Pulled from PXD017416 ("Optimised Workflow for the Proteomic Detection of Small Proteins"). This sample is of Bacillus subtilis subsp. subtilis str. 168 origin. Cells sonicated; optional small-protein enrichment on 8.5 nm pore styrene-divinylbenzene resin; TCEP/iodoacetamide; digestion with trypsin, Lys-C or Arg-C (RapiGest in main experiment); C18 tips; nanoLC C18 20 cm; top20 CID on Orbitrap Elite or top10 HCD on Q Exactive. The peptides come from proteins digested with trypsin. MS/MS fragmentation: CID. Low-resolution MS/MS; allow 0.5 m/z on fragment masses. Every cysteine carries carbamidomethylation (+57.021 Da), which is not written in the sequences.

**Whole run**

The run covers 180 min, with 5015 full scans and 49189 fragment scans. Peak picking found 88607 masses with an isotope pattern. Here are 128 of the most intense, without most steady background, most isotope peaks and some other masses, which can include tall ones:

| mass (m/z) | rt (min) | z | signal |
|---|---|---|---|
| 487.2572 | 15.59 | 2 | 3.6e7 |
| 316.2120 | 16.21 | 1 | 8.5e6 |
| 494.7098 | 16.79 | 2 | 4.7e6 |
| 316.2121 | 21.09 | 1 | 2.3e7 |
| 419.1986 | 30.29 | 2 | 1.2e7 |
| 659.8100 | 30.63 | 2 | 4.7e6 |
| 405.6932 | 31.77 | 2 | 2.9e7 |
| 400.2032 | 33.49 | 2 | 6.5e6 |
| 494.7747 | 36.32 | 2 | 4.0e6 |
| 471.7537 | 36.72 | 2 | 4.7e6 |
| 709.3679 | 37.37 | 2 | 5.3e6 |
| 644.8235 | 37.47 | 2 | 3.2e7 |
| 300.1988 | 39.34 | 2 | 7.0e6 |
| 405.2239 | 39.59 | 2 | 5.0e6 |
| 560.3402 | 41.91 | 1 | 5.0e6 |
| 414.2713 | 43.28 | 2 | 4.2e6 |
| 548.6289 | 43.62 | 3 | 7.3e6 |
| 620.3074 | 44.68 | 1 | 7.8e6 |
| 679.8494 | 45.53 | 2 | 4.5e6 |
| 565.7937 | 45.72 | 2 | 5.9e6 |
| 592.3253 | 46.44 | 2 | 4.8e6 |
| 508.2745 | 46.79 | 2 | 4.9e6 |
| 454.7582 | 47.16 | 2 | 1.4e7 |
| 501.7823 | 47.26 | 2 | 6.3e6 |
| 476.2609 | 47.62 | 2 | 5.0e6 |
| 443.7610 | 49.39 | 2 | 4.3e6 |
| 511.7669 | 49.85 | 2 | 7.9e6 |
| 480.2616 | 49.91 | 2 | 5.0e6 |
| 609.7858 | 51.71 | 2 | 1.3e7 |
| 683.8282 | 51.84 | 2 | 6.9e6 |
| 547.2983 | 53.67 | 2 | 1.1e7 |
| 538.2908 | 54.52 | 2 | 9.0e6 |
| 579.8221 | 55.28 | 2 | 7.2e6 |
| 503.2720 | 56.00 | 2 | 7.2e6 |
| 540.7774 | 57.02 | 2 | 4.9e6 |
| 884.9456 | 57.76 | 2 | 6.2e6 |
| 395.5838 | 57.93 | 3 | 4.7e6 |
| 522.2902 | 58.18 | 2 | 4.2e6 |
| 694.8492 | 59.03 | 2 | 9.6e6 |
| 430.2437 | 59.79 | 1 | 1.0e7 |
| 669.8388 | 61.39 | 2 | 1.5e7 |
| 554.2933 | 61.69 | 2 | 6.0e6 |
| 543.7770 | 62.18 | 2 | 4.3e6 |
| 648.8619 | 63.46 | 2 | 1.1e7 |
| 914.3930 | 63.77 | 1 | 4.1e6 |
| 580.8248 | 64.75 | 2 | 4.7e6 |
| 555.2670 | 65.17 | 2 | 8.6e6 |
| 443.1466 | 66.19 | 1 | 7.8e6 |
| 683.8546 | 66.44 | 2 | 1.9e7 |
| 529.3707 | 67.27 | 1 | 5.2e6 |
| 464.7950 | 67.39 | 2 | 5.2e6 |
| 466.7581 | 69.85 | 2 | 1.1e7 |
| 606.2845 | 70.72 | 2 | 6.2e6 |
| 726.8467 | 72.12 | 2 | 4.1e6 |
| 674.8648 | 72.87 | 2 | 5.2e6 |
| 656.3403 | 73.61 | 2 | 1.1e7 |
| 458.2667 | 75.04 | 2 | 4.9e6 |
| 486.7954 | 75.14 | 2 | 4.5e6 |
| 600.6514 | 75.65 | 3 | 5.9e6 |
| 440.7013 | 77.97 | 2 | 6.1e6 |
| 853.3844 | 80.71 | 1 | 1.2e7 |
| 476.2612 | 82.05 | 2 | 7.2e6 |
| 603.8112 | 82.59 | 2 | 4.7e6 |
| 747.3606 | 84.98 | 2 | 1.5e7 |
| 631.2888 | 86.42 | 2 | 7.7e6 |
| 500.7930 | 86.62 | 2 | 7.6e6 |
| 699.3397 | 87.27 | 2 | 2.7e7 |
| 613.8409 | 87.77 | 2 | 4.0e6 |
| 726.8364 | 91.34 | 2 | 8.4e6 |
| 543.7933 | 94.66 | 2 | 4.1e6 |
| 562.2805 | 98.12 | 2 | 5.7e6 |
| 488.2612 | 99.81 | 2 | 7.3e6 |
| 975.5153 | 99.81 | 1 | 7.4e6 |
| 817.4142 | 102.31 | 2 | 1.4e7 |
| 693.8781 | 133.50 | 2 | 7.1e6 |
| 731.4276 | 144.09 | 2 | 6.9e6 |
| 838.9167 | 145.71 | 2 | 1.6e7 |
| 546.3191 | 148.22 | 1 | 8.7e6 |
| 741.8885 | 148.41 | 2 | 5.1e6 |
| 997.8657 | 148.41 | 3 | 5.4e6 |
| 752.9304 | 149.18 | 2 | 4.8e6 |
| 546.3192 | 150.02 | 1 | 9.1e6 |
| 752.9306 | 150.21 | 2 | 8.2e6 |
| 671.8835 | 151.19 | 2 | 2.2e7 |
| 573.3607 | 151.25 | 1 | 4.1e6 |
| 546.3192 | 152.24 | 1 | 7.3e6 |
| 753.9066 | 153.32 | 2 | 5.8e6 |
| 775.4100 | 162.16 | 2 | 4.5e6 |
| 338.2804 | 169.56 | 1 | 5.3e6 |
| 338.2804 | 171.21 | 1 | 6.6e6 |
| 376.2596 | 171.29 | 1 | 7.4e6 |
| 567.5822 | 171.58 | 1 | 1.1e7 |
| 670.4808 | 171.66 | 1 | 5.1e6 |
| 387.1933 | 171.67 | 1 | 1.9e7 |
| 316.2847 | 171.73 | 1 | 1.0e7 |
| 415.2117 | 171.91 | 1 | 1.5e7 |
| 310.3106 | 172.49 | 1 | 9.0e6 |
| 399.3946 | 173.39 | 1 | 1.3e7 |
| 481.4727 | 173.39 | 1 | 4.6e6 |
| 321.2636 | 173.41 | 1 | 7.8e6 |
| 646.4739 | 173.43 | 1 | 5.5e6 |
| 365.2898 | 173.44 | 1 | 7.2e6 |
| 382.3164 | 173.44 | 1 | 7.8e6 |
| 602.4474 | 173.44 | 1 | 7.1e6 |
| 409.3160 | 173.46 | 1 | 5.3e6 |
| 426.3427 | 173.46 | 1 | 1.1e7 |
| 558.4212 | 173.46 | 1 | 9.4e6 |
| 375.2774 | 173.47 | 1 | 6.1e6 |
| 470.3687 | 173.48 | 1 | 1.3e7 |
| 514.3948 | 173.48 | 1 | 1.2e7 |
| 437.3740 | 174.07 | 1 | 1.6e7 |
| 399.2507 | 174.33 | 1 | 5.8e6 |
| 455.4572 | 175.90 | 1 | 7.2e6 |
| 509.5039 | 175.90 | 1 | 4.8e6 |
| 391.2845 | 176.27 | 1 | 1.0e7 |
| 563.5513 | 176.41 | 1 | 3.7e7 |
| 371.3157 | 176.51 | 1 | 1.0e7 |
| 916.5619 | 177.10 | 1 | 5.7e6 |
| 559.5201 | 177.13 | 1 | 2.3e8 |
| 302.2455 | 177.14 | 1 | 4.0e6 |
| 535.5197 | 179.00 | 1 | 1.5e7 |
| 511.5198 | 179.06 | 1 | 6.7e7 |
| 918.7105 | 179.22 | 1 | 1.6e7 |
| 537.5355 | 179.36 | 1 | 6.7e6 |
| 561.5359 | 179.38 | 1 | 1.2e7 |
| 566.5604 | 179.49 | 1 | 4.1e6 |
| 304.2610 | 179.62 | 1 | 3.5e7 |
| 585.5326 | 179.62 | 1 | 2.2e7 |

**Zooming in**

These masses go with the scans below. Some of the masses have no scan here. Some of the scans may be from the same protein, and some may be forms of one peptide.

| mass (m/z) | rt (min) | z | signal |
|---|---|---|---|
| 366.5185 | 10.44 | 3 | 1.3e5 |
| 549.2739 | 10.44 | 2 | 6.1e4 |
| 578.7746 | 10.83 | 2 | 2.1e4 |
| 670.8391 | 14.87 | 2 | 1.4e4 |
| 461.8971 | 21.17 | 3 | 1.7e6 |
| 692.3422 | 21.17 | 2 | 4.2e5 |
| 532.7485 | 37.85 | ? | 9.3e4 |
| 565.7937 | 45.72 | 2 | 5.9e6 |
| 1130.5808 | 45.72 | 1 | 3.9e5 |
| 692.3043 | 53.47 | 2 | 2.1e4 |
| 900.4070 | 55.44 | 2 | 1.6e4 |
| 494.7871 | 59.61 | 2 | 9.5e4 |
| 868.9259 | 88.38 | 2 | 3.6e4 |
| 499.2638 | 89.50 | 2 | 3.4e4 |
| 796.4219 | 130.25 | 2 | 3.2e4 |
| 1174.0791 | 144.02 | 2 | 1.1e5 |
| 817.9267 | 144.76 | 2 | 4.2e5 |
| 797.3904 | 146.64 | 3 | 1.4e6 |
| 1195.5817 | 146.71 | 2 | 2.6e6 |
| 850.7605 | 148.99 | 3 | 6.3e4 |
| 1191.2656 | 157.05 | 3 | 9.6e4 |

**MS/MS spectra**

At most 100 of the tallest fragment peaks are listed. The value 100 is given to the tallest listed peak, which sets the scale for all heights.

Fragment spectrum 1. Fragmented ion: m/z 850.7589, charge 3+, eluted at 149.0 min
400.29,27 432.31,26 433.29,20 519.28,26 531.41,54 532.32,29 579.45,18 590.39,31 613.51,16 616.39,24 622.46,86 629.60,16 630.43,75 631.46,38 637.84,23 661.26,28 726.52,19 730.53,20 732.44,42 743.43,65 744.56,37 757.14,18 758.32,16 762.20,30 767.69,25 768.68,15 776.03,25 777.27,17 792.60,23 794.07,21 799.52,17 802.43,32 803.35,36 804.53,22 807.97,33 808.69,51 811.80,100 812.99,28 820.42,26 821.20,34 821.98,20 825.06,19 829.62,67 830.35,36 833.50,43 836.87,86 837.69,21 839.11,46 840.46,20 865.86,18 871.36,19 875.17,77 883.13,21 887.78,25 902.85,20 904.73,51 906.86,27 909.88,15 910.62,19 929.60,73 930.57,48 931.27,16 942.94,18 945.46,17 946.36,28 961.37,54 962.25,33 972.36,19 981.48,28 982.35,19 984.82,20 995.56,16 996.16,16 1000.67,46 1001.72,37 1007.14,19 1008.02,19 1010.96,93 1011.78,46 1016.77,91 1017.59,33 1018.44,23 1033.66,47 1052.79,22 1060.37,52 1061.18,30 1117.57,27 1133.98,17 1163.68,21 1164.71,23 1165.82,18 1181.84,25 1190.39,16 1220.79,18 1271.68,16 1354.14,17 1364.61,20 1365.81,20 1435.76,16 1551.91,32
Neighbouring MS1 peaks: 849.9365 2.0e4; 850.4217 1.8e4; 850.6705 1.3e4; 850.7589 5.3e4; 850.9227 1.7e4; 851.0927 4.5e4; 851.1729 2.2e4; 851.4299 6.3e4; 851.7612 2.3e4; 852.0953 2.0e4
Proposed sequence: (carb)-EQFAAAAAGRFGSGWAWLVVNNGK
Match confidence: 80%
Interpreted peaks: b_16^2 811.80; b_19^2 1010.96; y_20^2 1016.77; y_11^2 622.46; y_6 630.43; y_8 929.60; y_7 743.43; y_5 531.41; b_18^2 961.37; b_20^2 1060.37; b_17^2 904.73; y_8 M+1 930.57; y_9 1000.67; b_7 732.44; y_6 M+1 631.46; y_7 M+1 744.56; y_9 M+1 1001.72; b_5 590.39; y_4 432.31; b_4 519.28; b_15^2 776.03; b_11 1163.68; y_7-17 726.52; b_12 1220.79

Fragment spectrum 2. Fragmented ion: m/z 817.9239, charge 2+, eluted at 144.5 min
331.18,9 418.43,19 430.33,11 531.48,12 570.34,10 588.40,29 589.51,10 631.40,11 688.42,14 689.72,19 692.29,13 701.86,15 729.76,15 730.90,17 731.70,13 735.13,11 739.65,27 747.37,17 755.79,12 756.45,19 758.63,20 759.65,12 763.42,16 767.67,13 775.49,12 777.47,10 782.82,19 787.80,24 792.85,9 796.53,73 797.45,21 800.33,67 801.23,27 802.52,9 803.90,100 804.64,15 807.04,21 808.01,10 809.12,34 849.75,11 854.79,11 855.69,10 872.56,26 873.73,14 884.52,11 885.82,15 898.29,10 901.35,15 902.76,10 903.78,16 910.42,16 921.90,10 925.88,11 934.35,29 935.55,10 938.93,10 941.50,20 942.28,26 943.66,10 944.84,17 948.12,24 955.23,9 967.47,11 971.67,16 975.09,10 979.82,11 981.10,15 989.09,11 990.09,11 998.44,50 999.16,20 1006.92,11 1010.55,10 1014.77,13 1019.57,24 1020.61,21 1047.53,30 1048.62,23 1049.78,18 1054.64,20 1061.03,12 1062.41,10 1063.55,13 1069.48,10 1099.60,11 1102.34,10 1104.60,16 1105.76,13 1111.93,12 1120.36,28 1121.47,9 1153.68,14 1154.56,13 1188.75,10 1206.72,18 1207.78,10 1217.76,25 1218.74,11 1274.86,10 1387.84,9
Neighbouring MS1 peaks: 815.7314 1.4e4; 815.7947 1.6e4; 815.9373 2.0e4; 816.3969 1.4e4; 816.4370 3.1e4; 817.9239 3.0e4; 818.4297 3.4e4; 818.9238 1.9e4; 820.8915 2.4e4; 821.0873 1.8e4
Proposed sequence: (carb)-DTAVDFANGLGLGLTK
Match confidence: 90%
Interpreted peaks: p-18^2 809.12; b_10 1047.53; b_9 934.35; y_6 588.40; y_9 872.56; b_12 1217.76; b_10 M+1 1048.62; y_8 758.63; y_4 418.43; b_7 763.42; b_11 1104.60; y_9 M+1 873.73; b_6 692.29; b_11 M+1 1105.76; y_5 531.48; y_8 M+1 759.65; b_12 M+1 1218.74; b_4 430.33; y_6 M+1 589.51; y_10 943.66; b_3 331.18; b_14 1387.84

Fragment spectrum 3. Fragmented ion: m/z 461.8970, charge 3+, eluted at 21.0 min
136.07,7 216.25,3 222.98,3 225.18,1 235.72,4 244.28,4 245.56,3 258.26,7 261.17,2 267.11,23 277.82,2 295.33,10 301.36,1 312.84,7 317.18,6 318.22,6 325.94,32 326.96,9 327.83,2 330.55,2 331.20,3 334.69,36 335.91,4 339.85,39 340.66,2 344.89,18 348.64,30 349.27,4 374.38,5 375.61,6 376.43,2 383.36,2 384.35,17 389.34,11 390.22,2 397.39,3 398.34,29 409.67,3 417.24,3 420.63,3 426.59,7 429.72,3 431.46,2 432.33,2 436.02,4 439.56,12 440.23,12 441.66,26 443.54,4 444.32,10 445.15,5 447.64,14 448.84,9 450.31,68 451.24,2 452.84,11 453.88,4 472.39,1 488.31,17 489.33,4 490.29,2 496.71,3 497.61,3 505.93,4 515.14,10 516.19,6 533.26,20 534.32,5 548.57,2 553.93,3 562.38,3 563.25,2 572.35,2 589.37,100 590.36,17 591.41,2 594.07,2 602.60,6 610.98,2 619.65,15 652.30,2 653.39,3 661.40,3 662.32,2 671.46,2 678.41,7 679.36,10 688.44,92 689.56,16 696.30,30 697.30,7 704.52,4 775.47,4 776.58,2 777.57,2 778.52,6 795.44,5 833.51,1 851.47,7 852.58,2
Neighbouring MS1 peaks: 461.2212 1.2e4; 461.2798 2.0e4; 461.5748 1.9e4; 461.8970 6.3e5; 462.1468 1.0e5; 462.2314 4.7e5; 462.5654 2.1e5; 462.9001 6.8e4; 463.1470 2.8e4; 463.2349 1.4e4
Proposed sequence: (carb)-HHNTYVTNLNK
Match confidence: 85%
Interpreted peaks: y_5 589.37; y_6 688.44; b_5-18^2 339.85; b_5^2 348.64; b_5 696.30; b_6^2 398.34; b_4^2 267.11; b_4 533.26; y_6^2 344.89; y_4 488.31; y_5 M+1 590.36; y_6 M+1 689.56; b_10^2 619.65; b_6-18^2 389.34; y_5^2 295.33; Y immonium 136.07; y_7 851.47; b_5 M+1 697.30; b_4 M+1 534.32; b_6 795.44; y_4 M+1 489.33; y_7 M+1 852.58

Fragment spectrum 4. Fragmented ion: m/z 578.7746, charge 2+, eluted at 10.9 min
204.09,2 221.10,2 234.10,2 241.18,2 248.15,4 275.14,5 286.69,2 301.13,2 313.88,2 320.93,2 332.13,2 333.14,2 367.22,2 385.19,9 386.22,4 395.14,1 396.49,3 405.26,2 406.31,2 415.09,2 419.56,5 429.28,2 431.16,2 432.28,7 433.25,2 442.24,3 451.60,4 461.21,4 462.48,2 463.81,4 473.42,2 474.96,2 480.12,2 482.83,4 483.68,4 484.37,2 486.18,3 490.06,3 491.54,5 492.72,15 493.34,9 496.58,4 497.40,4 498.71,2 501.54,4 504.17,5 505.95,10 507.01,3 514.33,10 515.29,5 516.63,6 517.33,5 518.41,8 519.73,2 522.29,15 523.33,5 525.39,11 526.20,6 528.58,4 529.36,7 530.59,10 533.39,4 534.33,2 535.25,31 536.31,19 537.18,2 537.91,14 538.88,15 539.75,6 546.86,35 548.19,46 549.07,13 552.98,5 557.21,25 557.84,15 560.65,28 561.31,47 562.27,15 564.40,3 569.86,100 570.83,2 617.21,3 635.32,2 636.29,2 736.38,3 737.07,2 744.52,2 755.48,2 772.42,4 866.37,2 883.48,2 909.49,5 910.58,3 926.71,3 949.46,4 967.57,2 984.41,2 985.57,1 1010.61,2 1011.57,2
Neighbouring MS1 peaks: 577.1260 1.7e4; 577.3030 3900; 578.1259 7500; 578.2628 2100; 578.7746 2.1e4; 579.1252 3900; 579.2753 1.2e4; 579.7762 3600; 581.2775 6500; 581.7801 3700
Proposed sequence: (carb)-ETM(ox)TIHHTK
Match confidence: 80%
Interpreted peaks: p-18^2 569.86; y_4 or b_4 522.29; y_8^2 492.72; b_8^2 505.95; y_3 385.19; b_7 909.49; b_6 772.42; y_2 248.15; y_6 736.38; b_7 M+1 910.58; y_7 883.48

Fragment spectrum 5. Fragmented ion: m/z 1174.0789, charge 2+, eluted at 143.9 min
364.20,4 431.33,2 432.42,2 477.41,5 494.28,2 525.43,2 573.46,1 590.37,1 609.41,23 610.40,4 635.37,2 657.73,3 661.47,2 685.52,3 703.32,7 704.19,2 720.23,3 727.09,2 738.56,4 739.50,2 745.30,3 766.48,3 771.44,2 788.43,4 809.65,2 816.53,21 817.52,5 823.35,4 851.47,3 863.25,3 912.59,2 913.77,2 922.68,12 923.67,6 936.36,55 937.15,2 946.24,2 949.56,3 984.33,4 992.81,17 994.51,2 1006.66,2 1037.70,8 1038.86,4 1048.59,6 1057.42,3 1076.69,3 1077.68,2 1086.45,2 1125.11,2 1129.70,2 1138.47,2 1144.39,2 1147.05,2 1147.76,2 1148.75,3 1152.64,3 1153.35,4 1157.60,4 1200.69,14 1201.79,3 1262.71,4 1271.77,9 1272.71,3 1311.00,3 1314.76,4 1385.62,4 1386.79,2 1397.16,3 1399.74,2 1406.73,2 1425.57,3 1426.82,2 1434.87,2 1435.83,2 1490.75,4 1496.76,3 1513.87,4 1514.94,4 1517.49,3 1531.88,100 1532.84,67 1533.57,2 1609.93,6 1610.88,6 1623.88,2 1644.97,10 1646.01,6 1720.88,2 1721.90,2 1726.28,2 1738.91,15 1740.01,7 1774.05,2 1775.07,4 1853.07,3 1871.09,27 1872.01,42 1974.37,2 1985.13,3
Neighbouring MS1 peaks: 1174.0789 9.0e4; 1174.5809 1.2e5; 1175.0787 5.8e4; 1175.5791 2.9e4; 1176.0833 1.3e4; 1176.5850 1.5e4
Proposed sequence: AYELPELPYAYDALEPHIDK
Match confidence: 99%
Interpreted peaks: y_13 1531.88; y_13 M+1 1532.84; y_16^2 936.36; y_16 1871.09; y_5 609.41; b_7 816.53; y_17^2 992.81; b_15 1738.91; y_10 1200.69; y_8 922.68; y_14 1644.97; y_11 1271.77; y_9 1037.70; b_15 M+1 1740.01; b_6 703.32; b_14 M+1 1610.88; b_14 1609.93; y_8 M+1 923.67; y_14 M+1 1646.01; b_4 477.41; b_7 M+1 817.52; y_13-18 1513.87; y_6 738.56; y_9 M+1 1038.86; b_3 364.20; y_5 M+1 610.40; b_9 1076.69; y_11 M+1 1272.71; b_6-18 685.52; y_16-18 1853.07; y_7 851.47; y_13^2 766.48; b_13 1496.76; y_10 M+1 1201.79; b_10 1147.76; b_6 M+1 704.19; b_10-18 1129.70; y_6 M+1 739.50; b_9 M+1 1077.68

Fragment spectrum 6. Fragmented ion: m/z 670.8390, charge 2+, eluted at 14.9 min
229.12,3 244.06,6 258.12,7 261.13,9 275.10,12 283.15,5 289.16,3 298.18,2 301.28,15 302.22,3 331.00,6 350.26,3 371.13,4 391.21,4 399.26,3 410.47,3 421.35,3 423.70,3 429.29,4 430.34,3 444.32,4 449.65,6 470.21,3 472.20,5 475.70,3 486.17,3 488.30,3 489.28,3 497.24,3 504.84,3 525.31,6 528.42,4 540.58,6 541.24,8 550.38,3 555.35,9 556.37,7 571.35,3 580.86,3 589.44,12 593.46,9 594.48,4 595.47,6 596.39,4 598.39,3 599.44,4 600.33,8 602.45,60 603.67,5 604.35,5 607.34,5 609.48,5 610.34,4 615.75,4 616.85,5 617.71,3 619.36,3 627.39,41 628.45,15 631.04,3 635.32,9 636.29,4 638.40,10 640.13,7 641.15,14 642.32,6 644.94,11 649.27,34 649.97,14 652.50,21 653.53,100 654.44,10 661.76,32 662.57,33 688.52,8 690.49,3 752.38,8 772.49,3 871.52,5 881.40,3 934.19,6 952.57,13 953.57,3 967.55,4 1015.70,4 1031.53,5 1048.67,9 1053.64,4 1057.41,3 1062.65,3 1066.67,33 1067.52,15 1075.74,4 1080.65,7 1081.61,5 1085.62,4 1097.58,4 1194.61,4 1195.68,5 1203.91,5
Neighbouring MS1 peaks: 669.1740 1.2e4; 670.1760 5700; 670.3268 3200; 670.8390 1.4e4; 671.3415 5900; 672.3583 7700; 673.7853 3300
Compared with scan 3, the neutral mass is about 43.01 Da lighter. Shared peaks include that scan's y_4, y_5 and y_6. Moved by the same mass: that scan's b_5 to 653.53, b_6 to 752.38.
Proposed sequence: HHNTYVTNLNK
Match confidence: 99%
Interpreted peaks: b_5 653.53; y_10^2 602.45; y_9 1066.67; p-18^2 661.76; y_9 M+1 1067.52; y_8 952.57; y_5 589.44; b_2 275.10; b_5 M+1 654.44; y_10-18^2 593.46; b_5-18 635.32; y_2 261.13; y_9-18 1048.67; y_6 688.52; b_6 752.38; b_9 1080.65; b_4-18 472.20; b_9 M+1 1081.61; b_10 1194.61; b_3-18 371.13; b_8 967.55; y_5-18 571.35; y_8 M+1 953.57; b_9-18 1062.65; y_4 488.30

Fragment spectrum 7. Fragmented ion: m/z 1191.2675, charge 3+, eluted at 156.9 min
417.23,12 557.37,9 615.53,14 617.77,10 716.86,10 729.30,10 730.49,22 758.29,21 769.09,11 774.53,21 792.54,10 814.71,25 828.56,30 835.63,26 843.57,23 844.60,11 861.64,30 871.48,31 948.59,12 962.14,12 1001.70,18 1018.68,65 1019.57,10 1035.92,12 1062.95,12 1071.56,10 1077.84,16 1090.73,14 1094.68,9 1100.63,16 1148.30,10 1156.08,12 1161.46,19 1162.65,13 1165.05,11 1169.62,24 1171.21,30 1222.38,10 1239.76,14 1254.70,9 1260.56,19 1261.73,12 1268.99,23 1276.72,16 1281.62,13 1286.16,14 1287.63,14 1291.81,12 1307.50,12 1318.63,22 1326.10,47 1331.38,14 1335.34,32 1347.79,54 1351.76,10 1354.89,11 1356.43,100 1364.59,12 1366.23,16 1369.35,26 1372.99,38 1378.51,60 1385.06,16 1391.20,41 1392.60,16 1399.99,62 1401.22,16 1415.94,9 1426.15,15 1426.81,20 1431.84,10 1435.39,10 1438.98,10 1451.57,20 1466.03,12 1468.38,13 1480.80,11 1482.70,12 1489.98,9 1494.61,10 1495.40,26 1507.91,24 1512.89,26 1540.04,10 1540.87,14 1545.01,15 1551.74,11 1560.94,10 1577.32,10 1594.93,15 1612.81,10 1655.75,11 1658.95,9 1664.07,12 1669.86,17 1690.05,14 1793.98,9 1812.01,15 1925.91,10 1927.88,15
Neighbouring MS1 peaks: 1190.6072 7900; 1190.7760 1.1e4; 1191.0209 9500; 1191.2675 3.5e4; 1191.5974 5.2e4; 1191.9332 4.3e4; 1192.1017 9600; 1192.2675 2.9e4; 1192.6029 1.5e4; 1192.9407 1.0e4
Proposed sequence: LFWTLLSPNGGGEPTGALAEEINSVFGSFDK(carb)FK
Match confidence: 50%
Interpreted peaks: y_26^2 1356.43; y_8 1018.68; y_27^2 1399.99; b_13 1372.99; y_7 871.48; b_7 861.64; y_29^2 1512.89; b_16^2 or y_6 814.71; b_7-18 843.57; b_25-18^2 1268.99; y_11 1318.63; b_6 774.53; y_18^2 or y_8-17 1001.70; y_20^2 or y_9-17 1100.63; b_18 1812.01; y_14 1690.05; b_7-18 M+1 844.60; b_13-18 1354.89; y_23^2 1222.38; y_12 1431.84; y_8 M+1 1019.57; y_13 1560.94

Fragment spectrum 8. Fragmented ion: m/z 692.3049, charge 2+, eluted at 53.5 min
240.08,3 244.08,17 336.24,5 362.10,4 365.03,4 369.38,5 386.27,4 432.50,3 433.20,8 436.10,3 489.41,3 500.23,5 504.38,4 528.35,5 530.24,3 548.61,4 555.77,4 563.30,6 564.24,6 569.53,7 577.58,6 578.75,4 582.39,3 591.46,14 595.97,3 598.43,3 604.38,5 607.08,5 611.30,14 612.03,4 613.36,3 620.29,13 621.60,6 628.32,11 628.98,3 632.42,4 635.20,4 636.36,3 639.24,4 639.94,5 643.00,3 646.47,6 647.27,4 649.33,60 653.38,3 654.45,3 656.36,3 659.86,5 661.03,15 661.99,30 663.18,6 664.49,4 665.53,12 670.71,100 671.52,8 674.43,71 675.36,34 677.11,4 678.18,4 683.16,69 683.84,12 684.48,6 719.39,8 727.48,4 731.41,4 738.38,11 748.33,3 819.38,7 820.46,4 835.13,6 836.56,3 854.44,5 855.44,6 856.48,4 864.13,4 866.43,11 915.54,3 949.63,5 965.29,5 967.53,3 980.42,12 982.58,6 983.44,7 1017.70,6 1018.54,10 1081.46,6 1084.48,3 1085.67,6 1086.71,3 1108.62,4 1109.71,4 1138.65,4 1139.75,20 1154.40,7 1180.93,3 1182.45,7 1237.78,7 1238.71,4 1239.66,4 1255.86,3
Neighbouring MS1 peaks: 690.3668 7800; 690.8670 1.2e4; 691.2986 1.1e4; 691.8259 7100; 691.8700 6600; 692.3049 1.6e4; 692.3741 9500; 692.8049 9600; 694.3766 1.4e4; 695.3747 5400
Proposed sequence: (carb)-TGTTNFDDNEVK
Match confidence: 85%
Interpreted peaks: p-18^2 683.16; y_11-18^2 611.30; y_11^2 620.29; y_8 980.42; b_6 665.53; y_7 866.43; y_6 719.39; y_9 1081.46; y_5 604.38; b_5-18 500.23; b_4-18 386.27; y_4 489.41

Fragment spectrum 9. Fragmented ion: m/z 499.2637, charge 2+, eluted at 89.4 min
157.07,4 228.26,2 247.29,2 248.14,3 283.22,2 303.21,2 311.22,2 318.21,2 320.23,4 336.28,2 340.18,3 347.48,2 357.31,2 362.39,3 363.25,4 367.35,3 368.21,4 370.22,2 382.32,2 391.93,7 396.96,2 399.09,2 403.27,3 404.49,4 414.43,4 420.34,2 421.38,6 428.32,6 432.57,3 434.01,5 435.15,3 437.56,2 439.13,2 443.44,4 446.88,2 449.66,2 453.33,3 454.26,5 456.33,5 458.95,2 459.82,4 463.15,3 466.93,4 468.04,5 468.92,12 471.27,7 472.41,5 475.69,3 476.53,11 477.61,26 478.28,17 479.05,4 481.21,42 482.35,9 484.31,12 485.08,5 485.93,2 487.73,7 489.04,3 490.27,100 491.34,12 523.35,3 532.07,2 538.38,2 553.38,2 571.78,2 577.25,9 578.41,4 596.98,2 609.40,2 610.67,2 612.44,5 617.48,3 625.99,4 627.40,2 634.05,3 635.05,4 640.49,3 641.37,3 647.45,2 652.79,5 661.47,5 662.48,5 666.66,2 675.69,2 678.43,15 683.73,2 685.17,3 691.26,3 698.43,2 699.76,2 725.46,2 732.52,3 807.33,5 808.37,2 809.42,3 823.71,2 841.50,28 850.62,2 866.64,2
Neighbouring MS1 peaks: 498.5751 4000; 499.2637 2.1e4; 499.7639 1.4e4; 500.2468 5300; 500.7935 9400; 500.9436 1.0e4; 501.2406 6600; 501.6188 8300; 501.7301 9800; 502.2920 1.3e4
Proposed sequence: (carb)-IYTTLDTK
Match confidence: 85%
Interpreted peaks: p-18^2 490.27; y_7 841.50; y_6 678.43; y_4 476.53; y_5 577.25; y_3 363.25; b_2 320.23; b_1 157.07; y_5 M+1 578.41; b_3-18 403.27; b_5-18 617.48; y_2 248.14

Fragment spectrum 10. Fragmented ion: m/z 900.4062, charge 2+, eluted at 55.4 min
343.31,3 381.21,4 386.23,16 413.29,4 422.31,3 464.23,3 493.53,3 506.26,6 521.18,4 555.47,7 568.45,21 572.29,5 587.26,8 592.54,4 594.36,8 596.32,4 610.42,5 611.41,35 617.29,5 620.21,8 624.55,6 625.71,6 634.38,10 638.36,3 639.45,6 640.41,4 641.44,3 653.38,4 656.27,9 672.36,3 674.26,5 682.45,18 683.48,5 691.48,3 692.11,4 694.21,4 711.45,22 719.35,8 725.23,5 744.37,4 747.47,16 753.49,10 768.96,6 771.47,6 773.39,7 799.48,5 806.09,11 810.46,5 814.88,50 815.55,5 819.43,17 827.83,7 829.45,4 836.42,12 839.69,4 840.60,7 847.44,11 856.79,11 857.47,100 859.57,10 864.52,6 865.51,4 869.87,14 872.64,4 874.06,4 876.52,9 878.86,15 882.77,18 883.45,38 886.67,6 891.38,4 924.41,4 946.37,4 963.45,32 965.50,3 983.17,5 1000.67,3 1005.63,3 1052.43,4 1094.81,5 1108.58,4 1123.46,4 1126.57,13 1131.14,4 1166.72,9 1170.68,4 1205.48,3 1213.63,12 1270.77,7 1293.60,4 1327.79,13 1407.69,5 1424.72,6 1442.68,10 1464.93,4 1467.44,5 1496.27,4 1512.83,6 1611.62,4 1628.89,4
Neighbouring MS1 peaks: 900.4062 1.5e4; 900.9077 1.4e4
Proposed sequence: (carb)-QSVDGGSYSEIQNSSAK
Match confidence: 90%
Interpreted peaks: y_16^2 814.88; y_9 963.45; b_8-18 819.43; y_7 747.47; y_13 1327.79; y_10 1126.57; y_11 1213.63; y_16-18^2 806.09; y_8-17 859.57; y_14 1442.68; y_6 634.38; y_8 876.52; b_7-18 656.27; b_6 587.26; y_12 1270.77; y_5 506.26; y_14-18 1424.72; y_15^2 771.47; b_7 674.26; y_6-17 617.29; b_9 924.41; y_16 1628.89; y_10-18 1108.58

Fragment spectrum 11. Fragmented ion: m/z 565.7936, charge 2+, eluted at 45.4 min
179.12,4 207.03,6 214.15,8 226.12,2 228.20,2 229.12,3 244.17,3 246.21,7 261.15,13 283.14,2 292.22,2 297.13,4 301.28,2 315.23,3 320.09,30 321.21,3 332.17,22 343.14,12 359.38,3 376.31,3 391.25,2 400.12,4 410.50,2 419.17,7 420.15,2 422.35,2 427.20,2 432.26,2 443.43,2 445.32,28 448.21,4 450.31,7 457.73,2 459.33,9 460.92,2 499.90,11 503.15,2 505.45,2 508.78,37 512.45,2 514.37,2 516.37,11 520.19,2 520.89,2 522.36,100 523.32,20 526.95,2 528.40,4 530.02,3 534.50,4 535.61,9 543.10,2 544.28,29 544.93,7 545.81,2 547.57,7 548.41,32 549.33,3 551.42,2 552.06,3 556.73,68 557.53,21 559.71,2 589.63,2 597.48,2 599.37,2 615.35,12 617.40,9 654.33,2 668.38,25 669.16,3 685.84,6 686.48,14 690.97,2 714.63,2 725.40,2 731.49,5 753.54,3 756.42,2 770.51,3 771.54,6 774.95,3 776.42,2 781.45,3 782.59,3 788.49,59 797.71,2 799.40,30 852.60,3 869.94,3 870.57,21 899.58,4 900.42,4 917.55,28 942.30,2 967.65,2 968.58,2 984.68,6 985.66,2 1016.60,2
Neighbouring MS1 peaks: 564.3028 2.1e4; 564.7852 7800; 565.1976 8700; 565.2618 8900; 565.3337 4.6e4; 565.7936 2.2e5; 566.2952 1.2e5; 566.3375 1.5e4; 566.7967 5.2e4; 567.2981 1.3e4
Proposed sequence: (carb)-AVEGNTALANK
Match confidence: 90%
Interpreted peaks: p-18^2 556.73; y_8 788.49; y_10^2 508.78; b_8 799.40; y_9 917.55; y_4 445.32; b_7-18 668.38; y_3 332.17; b_9 870.57; b_7 686.48; y_2 261.15; b_6 615.35; b_3 343.14; y_10-18^2 499.90; y_5 516.37; y_9^2 459.33; y_6 617.40; b_2 214.15; y_7 731.49; y_9-18 899.58; b_8-18 781.45; y_8-18 770.51; y_2-17 244.17; y_10 1016.60; b_5 514.37

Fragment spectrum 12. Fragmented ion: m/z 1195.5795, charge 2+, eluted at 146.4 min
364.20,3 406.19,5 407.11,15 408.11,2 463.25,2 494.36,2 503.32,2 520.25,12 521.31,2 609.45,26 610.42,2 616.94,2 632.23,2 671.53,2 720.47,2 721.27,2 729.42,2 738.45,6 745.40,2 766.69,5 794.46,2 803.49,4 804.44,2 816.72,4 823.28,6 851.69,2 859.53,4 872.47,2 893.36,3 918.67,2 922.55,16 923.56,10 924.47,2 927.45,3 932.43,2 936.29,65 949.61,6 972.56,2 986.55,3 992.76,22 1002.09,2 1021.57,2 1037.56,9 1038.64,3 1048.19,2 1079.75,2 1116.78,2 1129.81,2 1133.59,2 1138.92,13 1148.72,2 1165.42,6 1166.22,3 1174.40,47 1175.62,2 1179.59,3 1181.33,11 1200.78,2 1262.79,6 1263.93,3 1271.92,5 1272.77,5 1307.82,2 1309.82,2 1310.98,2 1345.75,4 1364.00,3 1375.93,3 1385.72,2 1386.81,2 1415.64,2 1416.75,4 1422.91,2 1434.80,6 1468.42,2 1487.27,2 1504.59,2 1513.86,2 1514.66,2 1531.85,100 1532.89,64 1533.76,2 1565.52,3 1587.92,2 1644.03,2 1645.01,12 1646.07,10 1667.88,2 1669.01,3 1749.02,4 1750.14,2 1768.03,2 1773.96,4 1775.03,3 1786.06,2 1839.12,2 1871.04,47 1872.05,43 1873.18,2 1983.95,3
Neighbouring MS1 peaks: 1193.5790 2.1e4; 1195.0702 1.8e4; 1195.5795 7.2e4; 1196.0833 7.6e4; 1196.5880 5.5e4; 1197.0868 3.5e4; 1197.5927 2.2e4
Against scan 5, the neutral mass is about 43.00 Da heavier. Recurring here: scan 5's y_9, y_10, y_13, y_13^2, y_14, y_16, y_16^2 and y_17^2. Moved by the same mass: that scan's b_3 to 407.11, b_4 to 520.25, b_7 to 859.53.
Proposed sequence: (carb)-AYELPELPYAYDALEPHIDK
Match confidence: 85%
Interpreted peaks: y_13 1531.85; y_16^2 936.29; y_13 M+1 1532.89; y_16 1871.04; y_16 M+1 1872.05; y_5 609.45; y_17^2 992.76; y_8 922.55; b_3 407.11; y_19^2 1138.92; y_14 1645.01; b_4 520.25; y_8 M+1 923.56; y_14 M+1 1646.07; y_9 1037.56; y_6 738.45; y_12 1434.80; y_13^2 766.69; b_7 859.53; y_15 1773.96; y_12-18 1416.75; y_9 M+1 1038.64; y_17 1983.95; y_15 M+1 1775.03; b_3 M+1 408.11; y_7 851.69; y_10 1200.78; b_4-17 503.32; y_4-18 494.36; b_4 M+1 521.31; y_13-18 1513.86; y_5 M+1 610.42

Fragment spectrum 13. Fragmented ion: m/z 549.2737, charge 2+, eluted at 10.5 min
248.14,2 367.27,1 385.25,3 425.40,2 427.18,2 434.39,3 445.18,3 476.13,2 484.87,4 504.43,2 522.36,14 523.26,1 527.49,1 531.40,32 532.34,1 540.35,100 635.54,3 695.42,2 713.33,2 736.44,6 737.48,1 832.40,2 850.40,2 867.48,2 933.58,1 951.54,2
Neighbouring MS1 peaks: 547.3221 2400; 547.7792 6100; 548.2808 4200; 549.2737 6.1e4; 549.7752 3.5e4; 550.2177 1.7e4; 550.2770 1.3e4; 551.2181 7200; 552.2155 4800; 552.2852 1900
Proposed sequence: ETMTIHHTK
Match confidence: 99%
Interpreted peaks: p-18^2 540.35; y_4 522.36; y_6 736.44; y_8^2 484.87; y_7^2 434.39; y_3 385.25; b_4-18 445.18; y_5 635.54; b_6 713.33; y_7 867.48; b_7-18 832.40; y_2 248.14; y_6 M+1 737.48; y_4 M+1 523.26

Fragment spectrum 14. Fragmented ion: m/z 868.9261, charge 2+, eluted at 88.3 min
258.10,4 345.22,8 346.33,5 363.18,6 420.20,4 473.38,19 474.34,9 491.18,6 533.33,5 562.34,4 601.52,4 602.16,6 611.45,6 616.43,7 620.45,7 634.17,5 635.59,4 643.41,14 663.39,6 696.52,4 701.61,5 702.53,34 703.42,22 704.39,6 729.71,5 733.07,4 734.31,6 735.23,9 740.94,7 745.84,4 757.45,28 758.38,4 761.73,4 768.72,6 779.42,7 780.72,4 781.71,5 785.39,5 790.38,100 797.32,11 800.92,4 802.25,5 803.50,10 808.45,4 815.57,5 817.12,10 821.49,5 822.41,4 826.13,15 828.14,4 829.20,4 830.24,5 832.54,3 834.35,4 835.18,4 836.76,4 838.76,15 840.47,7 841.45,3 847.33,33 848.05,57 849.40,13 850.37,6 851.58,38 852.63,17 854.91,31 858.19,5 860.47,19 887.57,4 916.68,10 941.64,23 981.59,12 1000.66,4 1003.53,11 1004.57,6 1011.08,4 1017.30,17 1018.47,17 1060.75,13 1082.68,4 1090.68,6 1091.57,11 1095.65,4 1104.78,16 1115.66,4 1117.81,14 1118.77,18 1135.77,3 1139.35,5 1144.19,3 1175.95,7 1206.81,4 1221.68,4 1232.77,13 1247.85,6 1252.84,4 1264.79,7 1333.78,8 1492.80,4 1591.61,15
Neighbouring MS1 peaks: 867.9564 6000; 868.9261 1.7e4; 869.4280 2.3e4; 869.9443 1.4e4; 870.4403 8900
Proposed sequence: (carb)-DGFGAEGGSTITQQVVK
Match confidence: 85%
Interpreted peaks: y_16^2 790.38; y_6 702.53; y_4 or b_5-18 473.38; b_12-18 1118.77; y_11 1117.81; y_10 1060.75; y_9 1003.53; y_8 916.68; b_9-18 803.50; b_6 620.45; b_13 1264.79; y_9 M+1 1004.57; b_3 363.18; b_5 491.18; b_8 734.31; y_7 815.57; b_9 821.49; b_4 420.20; y_5 601.52

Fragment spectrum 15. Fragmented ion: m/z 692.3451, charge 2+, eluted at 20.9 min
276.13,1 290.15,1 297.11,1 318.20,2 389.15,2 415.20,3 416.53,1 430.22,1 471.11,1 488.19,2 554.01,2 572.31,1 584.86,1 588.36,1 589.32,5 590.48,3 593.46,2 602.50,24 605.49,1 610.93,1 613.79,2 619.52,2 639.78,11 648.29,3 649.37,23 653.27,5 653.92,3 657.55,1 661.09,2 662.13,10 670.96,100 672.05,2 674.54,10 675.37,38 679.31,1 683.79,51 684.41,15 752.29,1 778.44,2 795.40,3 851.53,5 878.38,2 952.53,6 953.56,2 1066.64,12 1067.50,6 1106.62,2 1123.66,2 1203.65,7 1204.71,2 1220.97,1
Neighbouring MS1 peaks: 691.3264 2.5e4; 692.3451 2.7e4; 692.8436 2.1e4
The same neutral mass as scan 3, in a different charge state and at about the same time. Shared peaks include that scan's b_6, y_5 and y_7.
Proposed sequence: (carb)-HHNTYVTNLNK
Match confidence: 90%
Interpreted peaks: p-18^2 683.79; y_10^2 602.50; y_9 1066.64; y_10 1203.65; y_8 952.53; y_9 M+1 1067.50; y_7 851.53; y_5 589.32; b_6 795.40; b_3-17 415.20; b_9-17 1106.62; b_6-17 778.44; b_9 1123.66; b_2 318.20; y_10 M+1 1204.71; y_8 M+1 953.56

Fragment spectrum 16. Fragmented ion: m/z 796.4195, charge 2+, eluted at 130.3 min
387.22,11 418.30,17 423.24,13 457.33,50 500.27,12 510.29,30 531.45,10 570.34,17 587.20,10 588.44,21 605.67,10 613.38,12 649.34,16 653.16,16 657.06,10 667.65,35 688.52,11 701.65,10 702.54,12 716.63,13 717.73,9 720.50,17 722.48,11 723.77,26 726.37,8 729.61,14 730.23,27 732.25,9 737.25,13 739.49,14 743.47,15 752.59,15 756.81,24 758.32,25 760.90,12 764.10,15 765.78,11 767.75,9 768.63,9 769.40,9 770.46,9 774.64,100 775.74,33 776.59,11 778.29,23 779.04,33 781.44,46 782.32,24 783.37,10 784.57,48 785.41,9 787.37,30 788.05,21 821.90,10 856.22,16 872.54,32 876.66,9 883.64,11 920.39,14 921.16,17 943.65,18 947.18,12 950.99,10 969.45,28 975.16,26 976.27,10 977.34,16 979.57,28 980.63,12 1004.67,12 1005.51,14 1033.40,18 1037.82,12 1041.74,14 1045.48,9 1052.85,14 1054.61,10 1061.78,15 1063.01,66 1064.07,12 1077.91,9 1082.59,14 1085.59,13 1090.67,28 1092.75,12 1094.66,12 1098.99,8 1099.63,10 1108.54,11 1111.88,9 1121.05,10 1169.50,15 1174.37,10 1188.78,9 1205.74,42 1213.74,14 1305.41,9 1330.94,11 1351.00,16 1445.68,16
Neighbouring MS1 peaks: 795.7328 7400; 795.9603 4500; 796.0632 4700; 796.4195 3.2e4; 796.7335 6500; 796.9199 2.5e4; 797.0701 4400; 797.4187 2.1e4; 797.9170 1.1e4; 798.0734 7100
Compared with scan 2, this peptide measures about 43.01 Da lighter. Recurring here: that scan's y_4, y_5, y_6, y_9 and y_10. Moved by the same mass: that scan's b_4 to 387.22, b_6 to 649.34, b_7 to 720.50.
Proposed sequence: DTAVDFANGLGLGLTK
Match confidence: 99%
Interpreted peaks: y_12 1205.74; y_9 872.54; p-18^2 787.37; y_11 1090.67; y_6 588.44; y_10 943.65; y_4 418.30; b_7 720.50; b_6 649.34; b_15 1445.68; y_14^2 688.52; b_4 387.22; y_5 531.45

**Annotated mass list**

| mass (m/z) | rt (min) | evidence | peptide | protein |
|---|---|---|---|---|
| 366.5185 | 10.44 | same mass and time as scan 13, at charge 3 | ETMTIHHTK | sodA |
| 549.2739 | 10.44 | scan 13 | ETMTIHHTK | sodA |
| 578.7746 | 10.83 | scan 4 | (carb)-ETM(ox)TIHHTK (uncertain) | sodA, if the peptide is right |
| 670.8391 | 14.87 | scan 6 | HHNTYVTNLNK | sodA |
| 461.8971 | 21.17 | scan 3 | (carb)-HHNTYVTNLNK | sodA |
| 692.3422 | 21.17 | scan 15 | (carb)-HHNTYVTNLNK | sodA |
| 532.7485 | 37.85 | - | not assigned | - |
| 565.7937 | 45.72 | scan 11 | (carb)-AVEGNTALANK | sodA |
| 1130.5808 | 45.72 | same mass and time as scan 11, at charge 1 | (carb)-AVEGNTALANK | sodA |
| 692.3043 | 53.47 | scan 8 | (carb)-TGTTNFDDNEVK | ponA |
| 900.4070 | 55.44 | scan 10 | (carb)-QSVDGGSYSEIQNSSAK | ponA |
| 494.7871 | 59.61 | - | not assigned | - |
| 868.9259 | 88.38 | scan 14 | (carb)-DGFGAEGGSTITQQVVK | ponA |
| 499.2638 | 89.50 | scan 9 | (carb)-IYTTLDTK | ponA |
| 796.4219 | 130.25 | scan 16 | DTAVDFANGLGLGLTK | ponA |
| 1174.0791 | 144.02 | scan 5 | AYELPELPYAYDALEPHIDK | sodA |
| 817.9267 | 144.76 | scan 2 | (carb)-DTAVDFANGLGLGLTK | ponA |
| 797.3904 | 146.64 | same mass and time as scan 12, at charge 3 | (carb)-AYELPELPYAYDALEPHIDK | sodA |
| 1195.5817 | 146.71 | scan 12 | (carb)-AYELPELPYAYDALEPHIDK | sodA |
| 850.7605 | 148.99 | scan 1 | (carb)-EQFAAAAAGRFGSGWAWLVVNNGK (uncertain) | sodA, if the peptide is right |
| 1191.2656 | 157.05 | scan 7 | LFWTLLSPNGGGEPTGALAEEINSVFGSFDK(carb)FK (only a guess) | sodA, if the peptide is right |

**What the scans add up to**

- Scans 2, 8, 9, 10, 14 and 16: 5 peptides of Penicillin-binding protein 1A/1B (ponA, P39793). These scans cover residues 140-156, 323-330, 461-476, 574-585 and 739-755 of its 914 residues.
- Scans 3, 5, 6, 11, 12, 13 and 15: 4 peptides of Superoxide dismutase [Mn] (sodA, P54375). These scans cover residues 2-52 of its 202 residues. Scans 1, 4 and 7 may belong here too.